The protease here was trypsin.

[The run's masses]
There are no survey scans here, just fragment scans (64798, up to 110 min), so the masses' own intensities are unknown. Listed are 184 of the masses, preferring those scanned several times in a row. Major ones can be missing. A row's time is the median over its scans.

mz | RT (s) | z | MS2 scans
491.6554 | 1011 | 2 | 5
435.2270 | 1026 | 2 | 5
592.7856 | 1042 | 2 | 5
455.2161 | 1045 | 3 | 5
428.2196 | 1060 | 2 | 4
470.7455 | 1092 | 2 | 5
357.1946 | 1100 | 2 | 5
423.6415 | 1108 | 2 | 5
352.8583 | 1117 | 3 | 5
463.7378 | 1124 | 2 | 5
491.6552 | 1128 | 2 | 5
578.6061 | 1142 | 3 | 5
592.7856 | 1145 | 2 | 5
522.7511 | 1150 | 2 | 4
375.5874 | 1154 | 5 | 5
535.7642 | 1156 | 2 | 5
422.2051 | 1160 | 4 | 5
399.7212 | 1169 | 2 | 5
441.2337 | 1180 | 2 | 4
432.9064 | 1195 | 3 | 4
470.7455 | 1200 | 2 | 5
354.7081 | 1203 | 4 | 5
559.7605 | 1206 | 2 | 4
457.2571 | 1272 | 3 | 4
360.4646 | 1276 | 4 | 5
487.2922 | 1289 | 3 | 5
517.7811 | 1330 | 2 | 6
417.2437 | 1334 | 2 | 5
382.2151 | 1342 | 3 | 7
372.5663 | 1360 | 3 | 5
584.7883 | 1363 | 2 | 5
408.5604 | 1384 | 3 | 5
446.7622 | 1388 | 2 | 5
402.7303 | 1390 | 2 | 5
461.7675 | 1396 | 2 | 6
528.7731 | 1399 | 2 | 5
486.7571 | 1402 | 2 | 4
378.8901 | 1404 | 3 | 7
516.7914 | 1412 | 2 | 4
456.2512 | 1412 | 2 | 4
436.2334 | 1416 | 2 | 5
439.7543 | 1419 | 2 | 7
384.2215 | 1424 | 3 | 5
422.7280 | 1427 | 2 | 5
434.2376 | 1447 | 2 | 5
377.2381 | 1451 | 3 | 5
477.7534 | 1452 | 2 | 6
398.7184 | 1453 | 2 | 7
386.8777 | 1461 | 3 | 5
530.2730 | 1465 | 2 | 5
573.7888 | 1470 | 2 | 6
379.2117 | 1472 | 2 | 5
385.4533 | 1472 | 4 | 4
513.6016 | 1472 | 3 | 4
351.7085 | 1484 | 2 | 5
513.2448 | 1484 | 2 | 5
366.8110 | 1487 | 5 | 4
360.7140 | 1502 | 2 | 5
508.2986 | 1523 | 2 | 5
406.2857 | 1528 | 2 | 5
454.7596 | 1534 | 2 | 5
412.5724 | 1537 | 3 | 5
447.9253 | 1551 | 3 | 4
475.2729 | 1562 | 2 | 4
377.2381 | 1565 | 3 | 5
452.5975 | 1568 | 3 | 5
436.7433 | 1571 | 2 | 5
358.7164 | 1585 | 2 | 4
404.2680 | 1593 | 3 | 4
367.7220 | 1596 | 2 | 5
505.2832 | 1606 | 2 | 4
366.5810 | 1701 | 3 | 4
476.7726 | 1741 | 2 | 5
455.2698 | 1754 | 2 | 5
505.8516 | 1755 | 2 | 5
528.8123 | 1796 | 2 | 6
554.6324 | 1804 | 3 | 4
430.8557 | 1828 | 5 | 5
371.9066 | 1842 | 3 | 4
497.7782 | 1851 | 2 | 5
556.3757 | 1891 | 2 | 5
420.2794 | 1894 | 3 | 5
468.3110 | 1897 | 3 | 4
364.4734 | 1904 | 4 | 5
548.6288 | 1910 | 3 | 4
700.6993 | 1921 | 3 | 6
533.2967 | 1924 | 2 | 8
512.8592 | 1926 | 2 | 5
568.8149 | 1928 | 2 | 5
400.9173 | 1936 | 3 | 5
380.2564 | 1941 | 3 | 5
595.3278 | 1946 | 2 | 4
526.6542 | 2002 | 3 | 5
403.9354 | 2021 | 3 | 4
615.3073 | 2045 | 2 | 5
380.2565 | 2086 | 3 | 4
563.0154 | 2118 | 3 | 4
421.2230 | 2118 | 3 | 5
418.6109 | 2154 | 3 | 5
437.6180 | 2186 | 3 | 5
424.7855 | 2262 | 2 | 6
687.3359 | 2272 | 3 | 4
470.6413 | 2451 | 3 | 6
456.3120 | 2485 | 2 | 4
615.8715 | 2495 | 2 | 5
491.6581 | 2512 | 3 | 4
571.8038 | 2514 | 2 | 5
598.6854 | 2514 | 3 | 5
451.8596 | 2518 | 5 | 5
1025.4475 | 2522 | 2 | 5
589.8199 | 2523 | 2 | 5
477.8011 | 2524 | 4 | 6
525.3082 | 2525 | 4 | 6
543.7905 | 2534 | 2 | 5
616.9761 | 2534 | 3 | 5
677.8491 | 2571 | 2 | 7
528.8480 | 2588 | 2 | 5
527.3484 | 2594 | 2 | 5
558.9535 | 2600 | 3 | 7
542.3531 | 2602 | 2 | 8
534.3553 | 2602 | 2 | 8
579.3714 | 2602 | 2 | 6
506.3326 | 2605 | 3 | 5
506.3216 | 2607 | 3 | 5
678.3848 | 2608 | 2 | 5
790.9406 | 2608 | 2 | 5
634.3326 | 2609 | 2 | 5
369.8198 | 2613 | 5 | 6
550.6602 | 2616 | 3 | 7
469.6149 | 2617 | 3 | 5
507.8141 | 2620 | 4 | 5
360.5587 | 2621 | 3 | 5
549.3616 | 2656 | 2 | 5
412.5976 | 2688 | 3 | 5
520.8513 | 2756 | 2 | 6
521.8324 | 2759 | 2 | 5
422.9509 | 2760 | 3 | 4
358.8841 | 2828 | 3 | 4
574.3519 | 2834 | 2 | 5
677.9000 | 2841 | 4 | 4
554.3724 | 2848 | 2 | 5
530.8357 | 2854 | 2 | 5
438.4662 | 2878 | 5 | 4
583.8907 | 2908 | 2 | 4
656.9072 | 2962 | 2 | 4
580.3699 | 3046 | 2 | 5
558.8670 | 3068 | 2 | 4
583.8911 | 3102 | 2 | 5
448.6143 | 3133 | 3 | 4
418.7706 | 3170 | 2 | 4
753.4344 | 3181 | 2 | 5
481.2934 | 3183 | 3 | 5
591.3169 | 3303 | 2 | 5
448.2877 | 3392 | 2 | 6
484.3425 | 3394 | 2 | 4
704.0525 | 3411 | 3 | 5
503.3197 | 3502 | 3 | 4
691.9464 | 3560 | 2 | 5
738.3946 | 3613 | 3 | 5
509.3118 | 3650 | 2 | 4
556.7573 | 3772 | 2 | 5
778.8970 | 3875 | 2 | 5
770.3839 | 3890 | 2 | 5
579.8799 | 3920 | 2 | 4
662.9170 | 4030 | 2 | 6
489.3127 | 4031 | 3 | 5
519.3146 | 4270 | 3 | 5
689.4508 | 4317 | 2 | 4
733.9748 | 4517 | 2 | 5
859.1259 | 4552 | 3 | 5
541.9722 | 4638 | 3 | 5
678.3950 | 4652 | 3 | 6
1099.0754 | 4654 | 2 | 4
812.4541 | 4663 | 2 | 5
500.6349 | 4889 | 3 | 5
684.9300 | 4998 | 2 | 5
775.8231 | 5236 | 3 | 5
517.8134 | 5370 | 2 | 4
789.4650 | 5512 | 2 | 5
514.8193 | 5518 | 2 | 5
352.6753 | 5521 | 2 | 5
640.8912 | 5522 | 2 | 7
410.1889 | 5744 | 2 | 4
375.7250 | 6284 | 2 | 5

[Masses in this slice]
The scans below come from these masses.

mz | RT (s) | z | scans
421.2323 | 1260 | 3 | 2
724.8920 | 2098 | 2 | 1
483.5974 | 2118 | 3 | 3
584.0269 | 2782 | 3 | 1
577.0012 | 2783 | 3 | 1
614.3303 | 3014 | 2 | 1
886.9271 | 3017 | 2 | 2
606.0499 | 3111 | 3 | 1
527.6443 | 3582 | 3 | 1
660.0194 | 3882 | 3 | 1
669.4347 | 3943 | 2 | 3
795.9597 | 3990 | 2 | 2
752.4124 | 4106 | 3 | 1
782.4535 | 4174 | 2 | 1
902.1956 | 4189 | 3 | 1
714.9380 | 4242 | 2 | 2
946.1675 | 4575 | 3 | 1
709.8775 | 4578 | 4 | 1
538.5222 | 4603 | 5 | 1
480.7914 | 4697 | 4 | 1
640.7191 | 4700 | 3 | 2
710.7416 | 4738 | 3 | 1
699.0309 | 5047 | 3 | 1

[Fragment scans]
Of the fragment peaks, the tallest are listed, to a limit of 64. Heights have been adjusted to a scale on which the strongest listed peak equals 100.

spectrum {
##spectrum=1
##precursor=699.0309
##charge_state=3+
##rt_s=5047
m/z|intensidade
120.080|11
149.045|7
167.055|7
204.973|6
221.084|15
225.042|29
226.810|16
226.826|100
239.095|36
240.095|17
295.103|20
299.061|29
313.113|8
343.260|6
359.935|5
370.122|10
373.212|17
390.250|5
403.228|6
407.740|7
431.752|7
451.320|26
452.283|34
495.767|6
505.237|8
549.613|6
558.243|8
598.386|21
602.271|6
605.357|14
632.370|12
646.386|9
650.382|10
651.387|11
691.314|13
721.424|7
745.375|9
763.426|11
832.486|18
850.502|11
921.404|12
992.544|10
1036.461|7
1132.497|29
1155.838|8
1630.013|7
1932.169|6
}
Peak identities: y4+ at 505.237, y5+ at 691.314, y7+ at 921.404, y9+ at 1132.497, b1+ at 452.283, b3+ at 650.382, b5+ at 850.502, y9-NH3++ at 558.243, b3-H2O+ at 632.370, b5-H2O+ at 832.486, immonium F at 120.080
Rank 1: [TMTpro]-FPTLSLPNTEWNSER [high]

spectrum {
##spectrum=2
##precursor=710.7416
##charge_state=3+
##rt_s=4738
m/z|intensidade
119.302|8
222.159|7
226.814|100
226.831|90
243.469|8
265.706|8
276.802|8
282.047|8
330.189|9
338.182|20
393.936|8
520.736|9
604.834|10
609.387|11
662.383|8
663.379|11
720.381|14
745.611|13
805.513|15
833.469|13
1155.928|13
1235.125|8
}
Peak identities: no assignments
Rank 1: no peptide assigned

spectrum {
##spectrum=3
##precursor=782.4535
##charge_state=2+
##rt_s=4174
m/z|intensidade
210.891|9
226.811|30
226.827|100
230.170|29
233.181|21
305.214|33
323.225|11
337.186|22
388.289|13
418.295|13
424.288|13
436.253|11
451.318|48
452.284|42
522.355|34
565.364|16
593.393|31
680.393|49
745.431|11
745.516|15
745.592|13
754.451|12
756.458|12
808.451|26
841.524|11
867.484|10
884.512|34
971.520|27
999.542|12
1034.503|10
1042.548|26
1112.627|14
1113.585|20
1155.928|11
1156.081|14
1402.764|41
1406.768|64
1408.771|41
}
Peak identities: y1+ at 451.318, y2+ at 522.355, y3+ at 593.393, y4+ at 756.458, y5+ at 884.512, y6+ at 999.542, y7+ at 1112.627, b1+ at 452.284, b2+ at 565.364, b3+ at 680.393, b4+ at 808.451, b5+ at 971.520, b6+ at 1042.548, b7+ at 1113.585, y5-NH3+ at 867.484, a1+ at 424.288, whole tag at 305.214
Rank 1: [TMTpro]-FLDQYAAK[TMTpro] [high]

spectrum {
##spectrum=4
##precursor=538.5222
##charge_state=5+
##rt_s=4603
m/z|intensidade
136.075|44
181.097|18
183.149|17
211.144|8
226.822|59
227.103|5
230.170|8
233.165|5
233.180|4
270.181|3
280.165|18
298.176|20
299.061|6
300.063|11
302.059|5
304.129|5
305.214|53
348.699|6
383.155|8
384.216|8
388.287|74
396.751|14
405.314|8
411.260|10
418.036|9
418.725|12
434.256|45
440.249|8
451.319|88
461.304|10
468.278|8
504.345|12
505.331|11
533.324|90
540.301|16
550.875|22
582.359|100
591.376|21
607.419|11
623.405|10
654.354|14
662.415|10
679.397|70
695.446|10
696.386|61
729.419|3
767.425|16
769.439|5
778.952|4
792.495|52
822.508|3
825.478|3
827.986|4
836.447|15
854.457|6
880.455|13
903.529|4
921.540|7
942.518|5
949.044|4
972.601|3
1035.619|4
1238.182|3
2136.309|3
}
Peak identities: y1+ at 451.319, y2+ at 582.359, y3+ at 695.446, y4+ at 792.495, y4++ at 396.751, y5+ at 921.540, b1+ at 434.256, b2+ at 533.324, b3+ at 696.386, b4+ at 767.425, b5+ at 854.457, b7++ at 679.397, b10++ at 827.986, b12++ at 949.044, y5-H2O+ at 903.529, b5-H2O+ at 836.447, b9-H2O++ at 769.439, a2+ at 505.331, internal PI-CO at 183.149, internal PI at 211.144, internal EP at 227.103, internal PTV-H2O at 280.165, internal PTV at 298.176, internal PTVL at 411.260, internal AK[TMTpro] at 504.345, internal PTVLE at 540.301, internal SAK[TMTpro] at 591.376, internal ASAK[TMTpro] at 662.415, immonium Y at 136.075, whole tag at 305.214
Rank 1: [TMTpro]-EVYASAK[TMTpro]PTVLEPIMK[TMTpro] [high]

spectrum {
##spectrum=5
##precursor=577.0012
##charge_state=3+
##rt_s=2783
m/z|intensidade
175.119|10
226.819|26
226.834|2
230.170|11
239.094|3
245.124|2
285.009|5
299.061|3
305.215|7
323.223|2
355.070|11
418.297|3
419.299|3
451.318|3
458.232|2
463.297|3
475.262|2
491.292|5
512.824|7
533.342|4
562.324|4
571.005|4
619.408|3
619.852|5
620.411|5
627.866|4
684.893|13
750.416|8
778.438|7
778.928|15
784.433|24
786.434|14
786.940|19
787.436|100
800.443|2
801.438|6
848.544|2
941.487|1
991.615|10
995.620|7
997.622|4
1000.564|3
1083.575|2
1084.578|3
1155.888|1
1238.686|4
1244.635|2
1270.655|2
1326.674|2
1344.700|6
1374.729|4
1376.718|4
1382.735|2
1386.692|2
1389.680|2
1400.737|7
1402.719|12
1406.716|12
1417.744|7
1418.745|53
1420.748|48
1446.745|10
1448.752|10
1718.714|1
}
Peak identities: y1+ at 175.119, y4+ at 475.262, y8+ at 1238.686, y8++ at 619.852, b1+ at 491.292, b3++ at 512.824, b5++ at 627.866, b6++ at 684.893, y2-NH3+ at 245.124, y4-NH3+ at 458.232, a1+ at 463.297, p-H2O+++ at 571.005, whole tag at 305.215
Rank 1: [TMTpro]-WTK[TMTpro]ETNVSR [fairly high]

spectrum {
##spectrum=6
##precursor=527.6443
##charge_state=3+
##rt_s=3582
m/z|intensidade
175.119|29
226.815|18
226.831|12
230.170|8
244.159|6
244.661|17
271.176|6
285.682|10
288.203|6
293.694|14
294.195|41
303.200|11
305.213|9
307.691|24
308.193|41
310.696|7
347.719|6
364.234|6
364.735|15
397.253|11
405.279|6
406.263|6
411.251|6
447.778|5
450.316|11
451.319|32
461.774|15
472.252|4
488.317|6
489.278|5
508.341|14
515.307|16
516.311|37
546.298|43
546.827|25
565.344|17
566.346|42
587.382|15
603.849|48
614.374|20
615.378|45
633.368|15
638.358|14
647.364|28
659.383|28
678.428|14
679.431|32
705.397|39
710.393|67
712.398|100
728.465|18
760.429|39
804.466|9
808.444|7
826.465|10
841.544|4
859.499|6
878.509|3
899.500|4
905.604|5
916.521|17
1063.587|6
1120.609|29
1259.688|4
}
Peak identities: y1+ at 175.119, y2+ at 288.203, y4+ at 489.278, y5+ at 546.298, y6+ at 659.383, y7+ at 760.429, y8+ at 859.499, y9+ at 916.521, y10+ at 1063.587, y11+ at 1120.609, b5++ at 411.251, b6++ at 461.774, b8++ at 546.827, b9++ at 603.849, b10++ at 647.364, y2-NH3+ at 271.176, y4-NH3+ at 472.252, y9-NH3+ at 899.500, b4-NH3+ at 705.397, b5-NH3+ at 804.466, b10-H2O++ at 638.358, whole tag at 305.213
Rank 1: [TMTpro]-RGFGVTLGNSLR [high]

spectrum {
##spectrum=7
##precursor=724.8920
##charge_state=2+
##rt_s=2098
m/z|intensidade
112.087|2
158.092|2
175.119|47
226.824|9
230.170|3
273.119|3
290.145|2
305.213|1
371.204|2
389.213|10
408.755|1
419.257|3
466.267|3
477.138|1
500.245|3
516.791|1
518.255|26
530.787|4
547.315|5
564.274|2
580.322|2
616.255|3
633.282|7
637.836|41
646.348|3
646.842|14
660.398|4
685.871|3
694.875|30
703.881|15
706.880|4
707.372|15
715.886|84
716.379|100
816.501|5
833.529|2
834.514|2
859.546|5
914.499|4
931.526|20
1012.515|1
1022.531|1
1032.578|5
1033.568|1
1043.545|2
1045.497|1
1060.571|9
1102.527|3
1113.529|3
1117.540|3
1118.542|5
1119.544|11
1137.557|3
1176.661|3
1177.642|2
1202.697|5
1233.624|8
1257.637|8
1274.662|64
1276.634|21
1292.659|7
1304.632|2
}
Peak identities: y1+ at 175.119, y2+ at 290.145, y3+ at 389.213, y4+ at 518.255, y5+ at 633.282, b1+ at 419.257, b2+ at 547.315, b3+ at 660.398, b4+ at 816.501, b4++ at 408.755, b5+ at 931.526, b5++ at 466.267, b6+ at 1060.571, b6++ at 530.787, b7++ at 580.322, b8+ at 1274.662, b8++ at 637.836, y1-NH3+ at 158.092, y2-NH3+ at 273.119, y3-H2O+ at 371.204, y4-H2O+ at 500.245, y5-NH3+ at 616.255, y8-H2O+ at 1012.515, b5-NH3+ at 914.499, b6-NH3+ at 1043.545, b8-NH3+ at 1257.637, a6+ at 1032.578, p-H2O++ at 715.886, p-NH3++ at 716.379, immonium R-NH3 at 112.087, whole tag at 305.213
Rank 1: [TMTpro]-NQLRDEVDR [high]

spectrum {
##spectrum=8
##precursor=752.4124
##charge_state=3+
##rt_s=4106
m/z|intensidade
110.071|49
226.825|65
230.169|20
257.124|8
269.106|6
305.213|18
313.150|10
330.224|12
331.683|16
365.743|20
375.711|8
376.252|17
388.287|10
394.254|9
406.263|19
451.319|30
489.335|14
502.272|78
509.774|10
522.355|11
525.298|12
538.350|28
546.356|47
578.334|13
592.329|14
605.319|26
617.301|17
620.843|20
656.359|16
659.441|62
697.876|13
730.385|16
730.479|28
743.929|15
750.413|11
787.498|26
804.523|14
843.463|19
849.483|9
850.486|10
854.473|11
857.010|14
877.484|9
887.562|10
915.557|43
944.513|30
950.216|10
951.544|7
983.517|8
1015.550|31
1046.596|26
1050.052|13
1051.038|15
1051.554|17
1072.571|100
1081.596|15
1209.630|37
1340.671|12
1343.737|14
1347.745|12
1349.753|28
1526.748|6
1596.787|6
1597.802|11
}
Peak identities: y4+ at 502.272, y5+ at 617.301, y6+ at 730.385, y7+ at 843.463, y8+ at 944.513, y9+ at 1015.550, y10+ at 1072.571, y11+ at 1209.630, y11++ at 605.319, y12+ at 1340.671, y15+ at 1596.787, b1+ at 376.252, b2+ at 489.335, b3+ at 546.356, b4+ at 659.441, b5+ at 730.479, b6+ at 787.498, b7+ at 915.557, b8+ at 1046.596, b9++ at 592.329, b10++ at 620.843, b11++ at 656.359, b15++ at 877.484, b12-H2O++ at 697.876, a7+ at 887.562, internal QQ at 257.124, internal MH at 269.106, immonium H at 110.071, whole tag at 305.213, y15+ M+1 at 1597.802
Rank 1: [TMTpro]-ALGIAGQMHGATLLDAQQR [high]

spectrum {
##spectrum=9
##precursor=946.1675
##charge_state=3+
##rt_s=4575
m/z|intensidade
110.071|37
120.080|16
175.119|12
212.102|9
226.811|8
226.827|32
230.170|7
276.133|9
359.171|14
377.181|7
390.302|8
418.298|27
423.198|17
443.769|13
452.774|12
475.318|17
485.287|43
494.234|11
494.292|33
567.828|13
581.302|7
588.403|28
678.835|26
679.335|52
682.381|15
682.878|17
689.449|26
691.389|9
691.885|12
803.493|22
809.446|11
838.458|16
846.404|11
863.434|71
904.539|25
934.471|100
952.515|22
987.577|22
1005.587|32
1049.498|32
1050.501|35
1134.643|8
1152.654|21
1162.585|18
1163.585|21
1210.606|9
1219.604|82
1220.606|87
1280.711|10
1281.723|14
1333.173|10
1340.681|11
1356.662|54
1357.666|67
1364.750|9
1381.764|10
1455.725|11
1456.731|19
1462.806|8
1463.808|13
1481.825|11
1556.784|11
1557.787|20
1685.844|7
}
Peak identities: y1+ at 175.119, y5+ at 581.302, y8+ at 863.434, y9+ at 934.471, y10+ at 1049.498, y11+ at 1162.585, y12+ at 1219.604, y13+ at 1356.662, y13++ at 678.835, y14+ at 1455.725, y15+ at 1556.784, b1+ at 418.298, b2+ at 475.318, b3+ at 588.403, b4+ at 689.449, b5+ at 803.493, b6+ at 904.539, b7+ at 1005.587, b8+ at 1152.654, b9+ at 1280.711, b10+ at 1381.764, b12++ at 809.446, y8-NH3+ at 846.404, b7-H2O+ at 987.577, b8-H2O+ at 1134.643, b11-H2O+ at 1462.806, b11-NH3+ at 1463.808, a1+ at 390.302, internal FQ at 276.133, internal TFQ-H2O at 359.171, internal TFQ at 377.181, internal HGLD at 423.198, immonium H at 110.071, immonium F at 120.080, y10+ M+1 at 1050.501, y11+ M+1 at 1163.585, y12+ M+1 at 1220.606, b9+ M+1 at 1281.723, y13+ M+1 at 1357.666, y14+ M+1 at 1456.731
Rank 1: [TMTpro]-LGLTNTTFQTVHGLDAPGQFSTAR [high]

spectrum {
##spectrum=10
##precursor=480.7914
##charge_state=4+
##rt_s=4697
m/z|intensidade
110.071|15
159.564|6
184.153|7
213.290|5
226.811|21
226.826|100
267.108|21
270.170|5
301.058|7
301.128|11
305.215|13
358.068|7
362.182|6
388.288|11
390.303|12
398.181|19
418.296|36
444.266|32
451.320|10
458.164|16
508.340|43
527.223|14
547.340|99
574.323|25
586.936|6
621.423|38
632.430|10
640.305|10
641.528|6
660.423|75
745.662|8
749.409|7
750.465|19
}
Peak identities: y1+ at 451.320, y2+ at 508.340, y3+ at 621.423, y4+ at 750.465, y5++ at 444.266, y7++ at 574.323, b1+ at 418.296, b2+ at 547.340, b3+ at 660.423, a1+ at 390.303, a3+ at 632.430, internal HE at 267.108, internal YH at 301.128, internal PYH at 398.181, internal PYHE at 527.223, internal PYHEL at 640.305, immonium H at 110.071, whole tag at 305.215
Rank 1: [TMTpro]-IELLPYHELGK[TMTpro] [high]

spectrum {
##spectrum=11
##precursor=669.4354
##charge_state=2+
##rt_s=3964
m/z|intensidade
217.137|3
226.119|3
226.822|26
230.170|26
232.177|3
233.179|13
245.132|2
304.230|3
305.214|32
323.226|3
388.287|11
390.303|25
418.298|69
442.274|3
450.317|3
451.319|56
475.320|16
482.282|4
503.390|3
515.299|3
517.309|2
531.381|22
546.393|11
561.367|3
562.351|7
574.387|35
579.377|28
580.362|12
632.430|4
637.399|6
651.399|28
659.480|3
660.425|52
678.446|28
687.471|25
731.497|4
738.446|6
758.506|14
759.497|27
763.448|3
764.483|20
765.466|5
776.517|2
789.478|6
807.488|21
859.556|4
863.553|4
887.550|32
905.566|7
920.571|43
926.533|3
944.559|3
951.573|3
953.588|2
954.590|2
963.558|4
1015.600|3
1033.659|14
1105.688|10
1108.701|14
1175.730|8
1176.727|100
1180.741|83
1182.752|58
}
Peak identities: y1+ at 451.319, y2+ at 580.362, y3+ at 651.399, y4+ at 764.483, y5+ at 863.553, y6+ at 920.571, b1+ at 418.298, b2+ at 475.320, b3+ at 574.387, b4+ at 687.471, b5+ at 758.506, b6+ at 887.550, y2-H2O+ at 562.351, a1+ at 390.303, a3+ at 546.393, a4+ at 659.480, a6+ at 859.556, p-H2O++ at 660.425, whole tag at 305.214
Rank 1: [TMTpro]-LGVIAEK[TMTpro] [low] or [TMTpro]-LVGIAEK[TMTpro] [very low]

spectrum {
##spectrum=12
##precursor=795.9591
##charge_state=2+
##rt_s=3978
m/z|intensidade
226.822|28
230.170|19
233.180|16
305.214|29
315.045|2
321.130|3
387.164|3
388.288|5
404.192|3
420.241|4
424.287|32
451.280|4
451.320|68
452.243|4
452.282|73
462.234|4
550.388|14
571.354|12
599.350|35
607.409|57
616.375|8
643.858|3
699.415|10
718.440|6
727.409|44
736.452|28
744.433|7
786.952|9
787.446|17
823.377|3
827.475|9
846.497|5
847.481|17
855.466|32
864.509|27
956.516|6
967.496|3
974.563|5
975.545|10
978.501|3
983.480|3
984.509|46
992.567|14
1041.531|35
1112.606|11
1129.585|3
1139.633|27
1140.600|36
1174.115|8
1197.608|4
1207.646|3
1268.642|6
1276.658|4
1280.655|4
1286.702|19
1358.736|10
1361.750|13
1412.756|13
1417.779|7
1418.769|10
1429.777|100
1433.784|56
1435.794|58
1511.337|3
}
Peak identities: y1+ at 451.320, y2+ at 550.388, y3+ at 607.409, y4+ at 736.452, y5+ at 864.509, y6+ at 992.567, y7+ at 1139.633, b1+ at 452.282, b2+ at 599.350, b3+ at 727.409, b4+ at 855.466, b5+ at 984.509, b6+ at 1041.531, b7+ at 1140.600, y4-H2O+ at 718.440, y5-H2O+ at 846.497, y5-NH3+ at 847.481, y6-H2O+ at 974.563, y6-NH3+ at 975.545, a1+ at 424.287, a2+ at 571.354, a3+ at 699.415, a4+ at 827.475, a5+ at 956.516, a7+ at 1112.606, p-H2O++ at 786.952, p-NH3++ at 787.446, internal FQQ at 404.192, whole tag at 305.214
Rank 1: [TMTpro]-FFQQEGVK[TMTpro] [high]

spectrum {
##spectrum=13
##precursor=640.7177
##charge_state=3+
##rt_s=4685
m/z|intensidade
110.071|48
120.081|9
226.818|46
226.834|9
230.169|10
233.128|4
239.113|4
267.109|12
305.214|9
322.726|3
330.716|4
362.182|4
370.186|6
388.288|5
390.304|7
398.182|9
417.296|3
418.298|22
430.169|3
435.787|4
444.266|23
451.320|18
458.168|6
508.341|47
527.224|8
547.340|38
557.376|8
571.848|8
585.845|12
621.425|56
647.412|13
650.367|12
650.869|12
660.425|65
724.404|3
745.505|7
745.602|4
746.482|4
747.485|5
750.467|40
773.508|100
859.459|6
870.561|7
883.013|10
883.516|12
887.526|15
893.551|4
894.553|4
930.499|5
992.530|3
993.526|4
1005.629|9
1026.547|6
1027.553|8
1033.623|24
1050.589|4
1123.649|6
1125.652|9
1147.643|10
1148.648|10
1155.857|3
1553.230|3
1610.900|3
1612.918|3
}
The same neutral mass as scan 10, at another charge and at about the same time. Shared peaks include that scan's b1+, b2+, b3+, y1+, y2+, y3+, y4+ and y5++.
Peak identities: y1+ at 451.320, y2+ at 508.341, y3+ at 621.425, y4+ at 750.467, y5+ at 887.526, y5++ at 444.266, y6+ at 1050.589, y7+ at 1147.643, b1+ at 418.298, b2+ at 547.340, b3+ at 660.425, b4+ at 773.508, b5+ at 870.561, b6+ at 1033.623, b7++ at 585.845, b8++ at 650.367, a1+ at 390.304, a6+ at 1005.629, internal HE-CO at 239.113, internal HE at 267.109, internal PYH at 398.182, internal YHE at 430.169, internal PYHE at 527.224, immonium H at 110.071, whole tag at 305.214, b8++ M+1 at 650.869, y7+ M+1 at 1148.648
Rank 1: [TMTpro]-IELLPYHELGK[TMTpro] [high]

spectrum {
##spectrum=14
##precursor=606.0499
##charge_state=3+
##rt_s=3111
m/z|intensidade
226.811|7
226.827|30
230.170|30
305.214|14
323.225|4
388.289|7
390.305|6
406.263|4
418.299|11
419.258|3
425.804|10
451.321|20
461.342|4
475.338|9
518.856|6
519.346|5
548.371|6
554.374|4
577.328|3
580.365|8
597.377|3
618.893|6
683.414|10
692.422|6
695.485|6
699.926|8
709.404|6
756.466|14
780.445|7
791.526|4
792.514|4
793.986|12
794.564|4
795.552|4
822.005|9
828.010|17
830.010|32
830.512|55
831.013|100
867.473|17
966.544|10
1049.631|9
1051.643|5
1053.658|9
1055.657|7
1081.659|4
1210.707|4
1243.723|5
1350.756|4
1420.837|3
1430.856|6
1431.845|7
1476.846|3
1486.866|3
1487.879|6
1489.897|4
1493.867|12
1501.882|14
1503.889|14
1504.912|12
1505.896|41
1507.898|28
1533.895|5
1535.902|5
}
Peak identities: y1+ at 451.321, y2+ at 580.365, y3+ at 709.404, y4+ at 780.445, y5+ at 867.473, y6+ at 966.544, y7++ at 699.926, b1+ at 418.299, b2++ at 425.804, b3++ at 475.338, b4++ at 518.856, b5++ at 554.374, b6++ at 618.893, b7++ at 683.414, a1+ at 390.305, whole tag at 305.214
Rank 1: [TMTpro]-LK[TMTpro]VSAEEK[TMTpro] [high]

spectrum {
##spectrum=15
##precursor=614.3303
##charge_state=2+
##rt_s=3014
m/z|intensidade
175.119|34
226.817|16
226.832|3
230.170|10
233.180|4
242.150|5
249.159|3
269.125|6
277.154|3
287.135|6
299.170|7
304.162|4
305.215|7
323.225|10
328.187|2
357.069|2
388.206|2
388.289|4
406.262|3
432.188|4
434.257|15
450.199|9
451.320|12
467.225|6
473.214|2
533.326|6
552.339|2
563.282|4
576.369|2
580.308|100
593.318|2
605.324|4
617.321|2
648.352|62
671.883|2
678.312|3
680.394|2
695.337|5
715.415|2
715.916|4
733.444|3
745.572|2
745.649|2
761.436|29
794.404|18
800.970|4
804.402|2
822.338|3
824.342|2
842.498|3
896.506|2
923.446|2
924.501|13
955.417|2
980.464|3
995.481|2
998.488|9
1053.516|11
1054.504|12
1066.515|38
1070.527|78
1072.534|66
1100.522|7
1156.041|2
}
Peak identities: y1+ at 175.119, y2+ at 304.162, y3+ at 467.225, y4+ at 580.308, y5+ at 695.337, y6+ at 794.404, b1+ at 434.257, b2+ at 533.326, b3+ at 648.352, b4+ at 761.436, b5+ at 924.501, y2-NH3+ at 287.135, y3-NH3+ at 450.199, y4-NH3+ at 563.282, y5-NH3+ at 678.312, a1+ at 406.262, a4+ at 733.444, a5+ at 896.506, p-H2O++ at 605.324, internal LY-CO at 249.159, internal LY at 277.154, internal VDL at 328.187, whole tag at 305.215
Rank 1: [TMTpro]-EVDLYER [high]

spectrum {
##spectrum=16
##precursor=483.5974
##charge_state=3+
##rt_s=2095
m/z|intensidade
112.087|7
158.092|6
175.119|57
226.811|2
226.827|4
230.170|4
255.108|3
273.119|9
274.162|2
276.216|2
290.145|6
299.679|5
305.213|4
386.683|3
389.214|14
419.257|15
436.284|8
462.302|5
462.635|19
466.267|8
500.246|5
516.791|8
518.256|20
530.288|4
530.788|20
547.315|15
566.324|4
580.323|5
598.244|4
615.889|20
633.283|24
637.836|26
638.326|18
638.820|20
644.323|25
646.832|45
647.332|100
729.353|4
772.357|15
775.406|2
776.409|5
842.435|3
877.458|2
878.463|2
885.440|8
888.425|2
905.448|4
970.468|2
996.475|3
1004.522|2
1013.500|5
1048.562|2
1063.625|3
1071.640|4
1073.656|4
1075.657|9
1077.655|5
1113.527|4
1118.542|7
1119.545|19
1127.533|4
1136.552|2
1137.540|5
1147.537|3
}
The same neutral mass as scan 7, at another charge and at about the same time. Shared peaks include scan 7's b6++, b7++, b8++, y1+, y2+, y3+, y4+ and y5+.
Peak identities: y1+ at 175.119, y2+ at 290.145, y3+ at 389.214, y4+ at 518.256, y5+ at 633.283, b1+ at 419.257, b2+ at 547.315, b5++ at 466.267, b6++ at 530.788, b7++ at 580.323, b8++ at 637.836, y1-NH3+ at 158.092, y2-NH3+ at 273.119, y4-H2O+ at 500.246, y6-NH3+ at 772.357, y6-NH3++ at 386.683, y7-NH3+ at 885.440, y8-NH3+ at 1013.500, b2-NH3+ at 530.288, immonium R-NH3 at 112.087, whole tag at 305.213
Rank 1: [TMTpro]-NQLRDEVDR [high]

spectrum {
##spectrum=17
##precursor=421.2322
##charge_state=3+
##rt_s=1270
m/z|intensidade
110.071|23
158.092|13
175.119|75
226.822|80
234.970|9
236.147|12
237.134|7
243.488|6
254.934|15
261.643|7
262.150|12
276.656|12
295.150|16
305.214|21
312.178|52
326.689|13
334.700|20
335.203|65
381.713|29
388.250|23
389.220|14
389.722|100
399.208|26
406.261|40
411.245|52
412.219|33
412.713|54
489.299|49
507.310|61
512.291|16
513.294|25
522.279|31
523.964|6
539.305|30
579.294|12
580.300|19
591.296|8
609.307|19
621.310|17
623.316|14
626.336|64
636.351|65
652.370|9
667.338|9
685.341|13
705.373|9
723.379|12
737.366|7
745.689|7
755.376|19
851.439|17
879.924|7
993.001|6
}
Peak identities: y1+ at 175.119, y2+ at 312.178, y3+ at 411.245, y4+ at 539.305, y5+ at 626.336, y6+ at 755.376, b1+ at 406.261, b2+ at 507.310, b3+ at 636.351, b4+ at 723.379, b5+ at 851.439, y1-NH3+ at 158.092, y2-NH3+ at 295.150, y4-NH3+ at 522.279, y4-NH3++ at 261.643, y5-NH3+ at 609.307, y6-H2O+ at 737.366, b2-H2O+ at 489.299, b4-H2O+ at 705.373, internal VH at 237.134, immonium H at 110.071, whole tag at 305.214
Rank 1: [TMTpro]-TTESQVHR [high]

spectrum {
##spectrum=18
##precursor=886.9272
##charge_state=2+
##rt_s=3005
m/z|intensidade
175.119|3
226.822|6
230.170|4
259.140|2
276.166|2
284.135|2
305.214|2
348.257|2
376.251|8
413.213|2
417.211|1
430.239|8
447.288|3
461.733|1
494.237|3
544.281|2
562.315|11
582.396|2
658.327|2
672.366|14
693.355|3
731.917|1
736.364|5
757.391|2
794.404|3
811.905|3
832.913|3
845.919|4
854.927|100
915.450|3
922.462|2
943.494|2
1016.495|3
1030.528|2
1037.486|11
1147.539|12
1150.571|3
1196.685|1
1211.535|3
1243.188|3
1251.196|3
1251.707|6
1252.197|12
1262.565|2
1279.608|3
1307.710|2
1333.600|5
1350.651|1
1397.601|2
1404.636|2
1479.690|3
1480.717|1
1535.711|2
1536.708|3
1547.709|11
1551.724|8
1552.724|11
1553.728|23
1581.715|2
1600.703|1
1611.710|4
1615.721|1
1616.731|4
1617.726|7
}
Peak identities: y1+ at 175.119, y2+ at 276.166, y4+ at 494.237, y6+ at 736.364, y11+ at 1211.535, y13+ at 1397.601, b1+ at 376.251, b2+ at 447.288, b3+ at 562.315, b4+ at 693.355, b5+ at 794.404, b7+ at 922.462, b8+ at 1037.486, b9+ at 1150.571, b10+ at 1279.608, b11+ at 1350.651, y2-NH3+ at 259.140, y4-CH4SO+ at 430.239, y6-CH4SO+ at 672.366, y9-CH4SO+ at 915.450, y10-CH4SO+ at 1016.495, y11-CH4SO+ at 1147.539, y12-CH4SO+ at 1262.565, y13-CH4SO+ at 1333.600, a1+ at 348.257, p-CH4SO++ at 854.927, whole tag at 305.214
Rank 1: [TMTpro]-AADMTGADIEAM[Oxidation]TR [high]

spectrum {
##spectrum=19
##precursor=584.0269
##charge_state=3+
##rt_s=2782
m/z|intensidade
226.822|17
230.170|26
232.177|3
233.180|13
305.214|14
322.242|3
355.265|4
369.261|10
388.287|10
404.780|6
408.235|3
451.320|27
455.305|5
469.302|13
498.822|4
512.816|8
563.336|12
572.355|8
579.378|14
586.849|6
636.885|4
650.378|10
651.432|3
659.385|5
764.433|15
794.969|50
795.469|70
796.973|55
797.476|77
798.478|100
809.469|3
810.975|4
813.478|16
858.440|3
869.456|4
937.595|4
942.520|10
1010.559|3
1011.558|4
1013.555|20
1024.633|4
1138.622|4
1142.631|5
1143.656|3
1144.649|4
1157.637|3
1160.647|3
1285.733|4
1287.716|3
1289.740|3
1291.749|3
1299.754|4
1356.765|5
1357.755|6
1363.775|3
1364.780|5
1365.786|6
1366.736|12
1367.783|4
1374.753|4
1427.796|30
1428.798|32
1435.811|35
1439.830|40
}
Peak identities: y1+ at 451.320, y2+ at 579.378, y4+ at 813.478, y5+ at 942.520, y6+ at 1013.555, b1++ at 369.261, b2++ at 404.780, b3+ at 937.595, b3++ at 469.302, b4+ at 1024.633, b4++ at 512.816, b6+ at 1299.754, b6++ at 650.378, y4-H2O+ at 795.469, whole tag at 305.214
Rank 1: [TMTpro]-K[TMTpro]AESFQK[TMTpro] [high]

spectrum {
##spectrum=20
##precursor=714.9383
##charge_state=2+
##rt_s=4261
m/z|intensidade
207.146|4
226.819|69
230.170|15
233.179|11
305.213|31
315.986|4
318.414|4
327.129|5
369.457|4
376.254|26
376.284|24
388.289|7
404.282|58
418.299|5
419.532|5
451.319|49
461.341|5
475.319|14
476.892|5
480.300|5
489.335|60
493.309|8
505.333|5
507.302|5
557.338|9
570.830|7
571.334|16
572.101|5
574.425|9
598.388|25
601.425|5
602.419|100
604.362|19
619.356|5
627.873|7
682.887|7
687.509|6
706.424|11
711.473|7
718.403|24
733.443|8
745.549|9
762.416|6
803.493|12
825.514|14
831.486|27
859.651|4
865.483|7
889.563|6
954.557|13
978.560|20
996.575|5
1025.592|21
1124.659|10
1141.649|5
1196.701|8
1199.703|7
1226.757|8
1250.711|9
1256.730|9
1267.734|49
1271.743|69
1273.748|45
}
Peak identities: y1+ at 451.319, y2+ at 598.388, y3+ at 711.473, y4+ at 825.514, y5+ at 954.557, y6+ at 1025.592, b1+ at 404.282, b2+ at 475.319, b3+ at 604.362, b4+ at 718.403, b5+ at 831.486, b6+ at 978.560, a1+ at 376.284, a5+ at 803.493, p-NH3++ at 706.424, whole tag at 305.213
Rank 1: [TMTpro]-VAENLFK[TMTpro] [high]

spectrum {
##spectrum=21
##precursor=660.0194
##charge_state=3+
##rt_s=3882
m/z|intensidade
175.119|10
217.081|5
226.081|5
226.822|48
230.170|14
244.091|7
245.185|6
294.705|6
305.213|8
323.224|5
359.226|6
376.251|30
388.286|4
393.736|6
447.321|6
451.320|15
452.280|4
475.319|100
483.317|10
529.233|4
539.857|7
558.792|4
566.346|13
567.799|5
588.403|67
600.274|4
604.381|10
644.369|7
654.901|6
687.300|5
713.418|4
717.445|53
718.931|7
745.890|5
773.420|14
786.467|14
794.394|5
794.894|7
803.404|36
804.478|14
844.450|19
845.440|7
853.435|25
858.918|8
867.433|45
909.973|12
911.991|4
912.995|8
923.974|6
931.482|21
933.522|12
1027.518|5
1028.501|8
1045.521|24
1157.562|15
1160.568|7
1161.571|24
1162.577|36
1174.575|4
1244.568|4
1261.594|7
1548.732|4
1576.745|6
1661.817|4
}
Peak identities: y2+ at 245.185, y5+ at 644.369, y6+ at 773.420, y7+ at 844.450, y8+ at 931.482, y9+ at 1045.521, y10+ at 1174.575, y11+ at 1261.594, b1+ at 376.251, b2+ at 475.319, b3+ at 588.403, b4+ at 717.445, b5+ at 804.478, b6+ at 933.522, b11++ at 745.890, b12++ at 803.404, b13++ at 867.433, b14++ at 923.974, y9-H2O+ at 1027.518, y9-NH3+ at 1028.501, y11-NH3+ at 1244.568, b5-H2O+ at 786.467, b12-H2O++ at 794.394, b12-NH3++ at 794.894, b13-NH3++ at 858.918, a2+ at 447.321, internal ES at 217.081, internal EN-H2O at 226.081, internal EN at 244.091, internal ERDQ at 529.233, whole tag at 305.213
Rank 1: [TMTpro]-AVIESENSAERDQLL [high]

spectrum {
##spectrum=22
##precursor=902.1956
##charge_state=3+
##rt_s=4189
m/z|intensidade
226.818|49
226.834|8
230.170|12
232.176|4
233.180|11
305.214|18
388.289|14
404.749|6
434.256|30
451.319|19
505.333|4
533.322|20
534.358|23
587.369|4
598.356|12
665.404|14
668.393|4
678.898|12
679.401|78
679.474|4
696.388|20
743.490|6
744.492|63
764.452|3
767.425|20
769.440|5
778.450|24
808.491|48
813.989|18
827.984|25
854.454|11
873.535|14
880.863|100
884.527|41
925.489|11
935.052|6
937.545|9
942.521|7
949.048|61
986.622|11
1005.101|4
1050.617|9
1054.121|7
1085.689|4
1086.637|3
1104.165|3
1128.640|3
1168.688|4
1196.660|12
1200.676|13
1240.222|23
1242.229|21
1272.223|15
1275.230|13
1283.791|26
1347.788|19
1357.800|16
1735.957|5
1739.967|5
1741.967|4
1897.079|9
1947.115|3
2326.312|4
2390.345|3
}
Relative to scan 4, this peptide measures about 15.99 Da heavier. Recurring here: scan 4's b2+, b3+, b4+, b5+, b7++, b10++, b12++ and y1+. Shifted by that mass, divided by the ion's charge: that scan's y2+ to 598.356, y4+ to 808.491, y4++ to 404.749.
Peak identities: y1+ at 451.319, y2+ at 598.356, y4+ at 808.491, y4++ at 404.749, y6+ at 1050.617, y9+ at 1347.788, y13++ at 1005.101, y14++ at 1086.637, b1+ at 434.256, b2+ at 533.322, b3+ at 696.388, b4+ at 767.425, b5+ at 854.454, b6+ at 925.489, b7+ at 1357.800, b7++ at 679.401, b9++ at 778.450, b10++ at 827.984, b11++ at 884.527, b12+ at 1897.079, b12++ at 949.048, b14++ at 1054.121, y2-CH4SO+ at 534.358, y4-CH4SO+ at 744.492, y5-CH4SO+ at 873.535, y6-CH4SO+ at 986.622, y7-CH4SO+ at 1085.689, y9-CH4SO+ at 1283.791, b9-H2O++ at 769.440, a2+ at 505.333, a3+ at 668.393, p-CH4SO+++ at 880.863, whole tag at 305.214
Rank 1: [TMTpro]-EVYASAK[TMTpro]PTVLEPIM[Oxidation]K[TMTpro] [high]

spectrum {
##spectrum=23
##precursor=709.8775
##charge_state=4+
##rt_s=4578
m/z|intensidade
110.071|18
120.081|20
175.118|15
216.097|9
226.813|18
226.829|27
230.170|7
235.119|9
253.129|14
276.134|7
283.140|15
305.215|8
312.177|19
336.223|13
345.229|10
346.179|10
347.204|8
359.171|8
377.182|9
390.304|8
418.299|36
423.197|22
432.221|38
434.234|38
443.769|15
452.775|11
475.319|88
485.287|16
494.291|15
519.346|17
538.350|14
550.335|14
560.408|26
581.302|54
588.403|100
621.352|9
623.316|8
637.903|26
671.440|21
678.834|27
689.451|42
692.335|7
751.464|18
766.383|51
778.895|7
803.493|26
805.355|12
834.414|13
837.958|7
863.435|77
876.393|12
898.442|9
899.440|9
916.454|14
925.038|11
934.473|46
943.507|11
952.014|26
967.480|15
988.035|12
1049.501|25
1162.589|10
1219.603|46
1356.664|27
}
The same neutral mass as scan 9, at another charge and at about the same time. Shared peaks include that scan's y5+, y8+, y9+, y10+, y11+, y12+, y13+ and y13++.
Peak identities: y1+ at 175.118, y3+ at 347.204, y4+ at 434.234, y5+ at 581.302, y7+ at 766.383, y8+ at 863.435, y8++ at 432.221, y9+ at 934.473, y10+ at 1049.501, y11+ at 1162.589, y12+ at 1219.603, y13+ at 1356.664, y13++ at 678.834, y15++ at 778.895, y17++ at 916.454, b1+ at 418.299, b2+ at 475.319, b3+ at 588.403, b4+ at 689.451, b5+ at 803.493, b13++ at 837.958, b15++ at 952.014, y6-NH3+ at 692.335, y6-H2O++ at 346.179, y16-NH3++ at 834.414, b4-H2O+ at 671.440, b15-NH3++ at 943.507, a1+ at 390.304, a3+ at 560.408, internal TN at 216.097, internal FQ at 276.134, internal PGQ at 283.140, internal TFQ-H2O at 359.171, internal TFQ at 377.182, internal HGLD at 423.197, immonium H at 110.071, immonium F at 120.081, whole tag at 305.215
Rank 1: [TMTpro]-LGLTNTTFQTVHGLDAPGQFSTAR [high]

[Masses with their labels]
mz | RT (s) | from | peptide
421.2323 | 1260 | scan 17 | [TMTpro]-TTESQVHR
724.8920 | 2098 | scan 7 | [TMTpro]-NQLRDEVDR
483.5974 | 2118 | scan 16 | [TMTpro]-NQLRDEVDR
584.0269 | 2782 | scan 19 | [TMTpro]-K[TMTpro]AESFQK[TMTpro]
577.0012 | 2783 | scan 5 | [TMTpro]-WTK[TMTpro]ETNVSR
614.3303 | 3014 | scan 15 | [TMTpro]-EVDLYER
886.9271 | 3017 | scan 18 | [TMTpro]-AADMTGADIEAM[Oxidation]TR
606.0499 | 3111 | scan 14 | [TMTpro]-LK[TMTpro]VSAEEK[TMTpro]
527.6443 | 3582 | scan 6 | [TMTpro]-RGFGVTLGNSLR
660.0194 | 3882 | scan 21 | [TMTpro]-AVIESENSAERDQLL
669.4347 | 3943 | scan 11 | [TMTpro]-LGVIAEK[TMTpro] (uncertain)
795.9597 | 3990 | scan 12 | [TMTpro]-FFQQEGVK[TMTpro]
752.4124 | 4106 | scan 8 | [TMTpro]-ALGIAGQMHGATLLDAQQR
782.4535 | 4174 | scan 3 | [TMTpro]-FLDQYAAK[TMTpro]
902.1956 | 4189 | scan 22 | [TMTpro]-EVYASAK[TMTpro]PTVLEPIM[Oxidation]K[TMTpro]
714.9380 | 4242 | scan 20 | [TMTpro]-VAENLFK[TMTpro]
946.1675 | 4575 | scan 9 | [TMTpro]-LGLTNTTFQTVHGLDAPGQFSTAR
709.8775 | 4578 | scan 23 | [TMTpro]-LGLTNTTFQTVHGLDAPGQFSTAR
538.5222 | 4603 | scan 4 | [TMTpro]-EVYASAK[TMTpro]PTVLEPIMK[TMTpro]
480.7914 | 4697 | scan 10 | [TMTpro]-IELLPYHELGK[TMTpro]
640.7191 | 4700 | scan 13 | [TMTpro]-IELLPYHELGK[TMTpro]
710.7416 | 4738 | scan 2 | unlabelled
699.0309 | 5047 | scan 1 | [TMTpro]-FPTLSLPNTEWNSER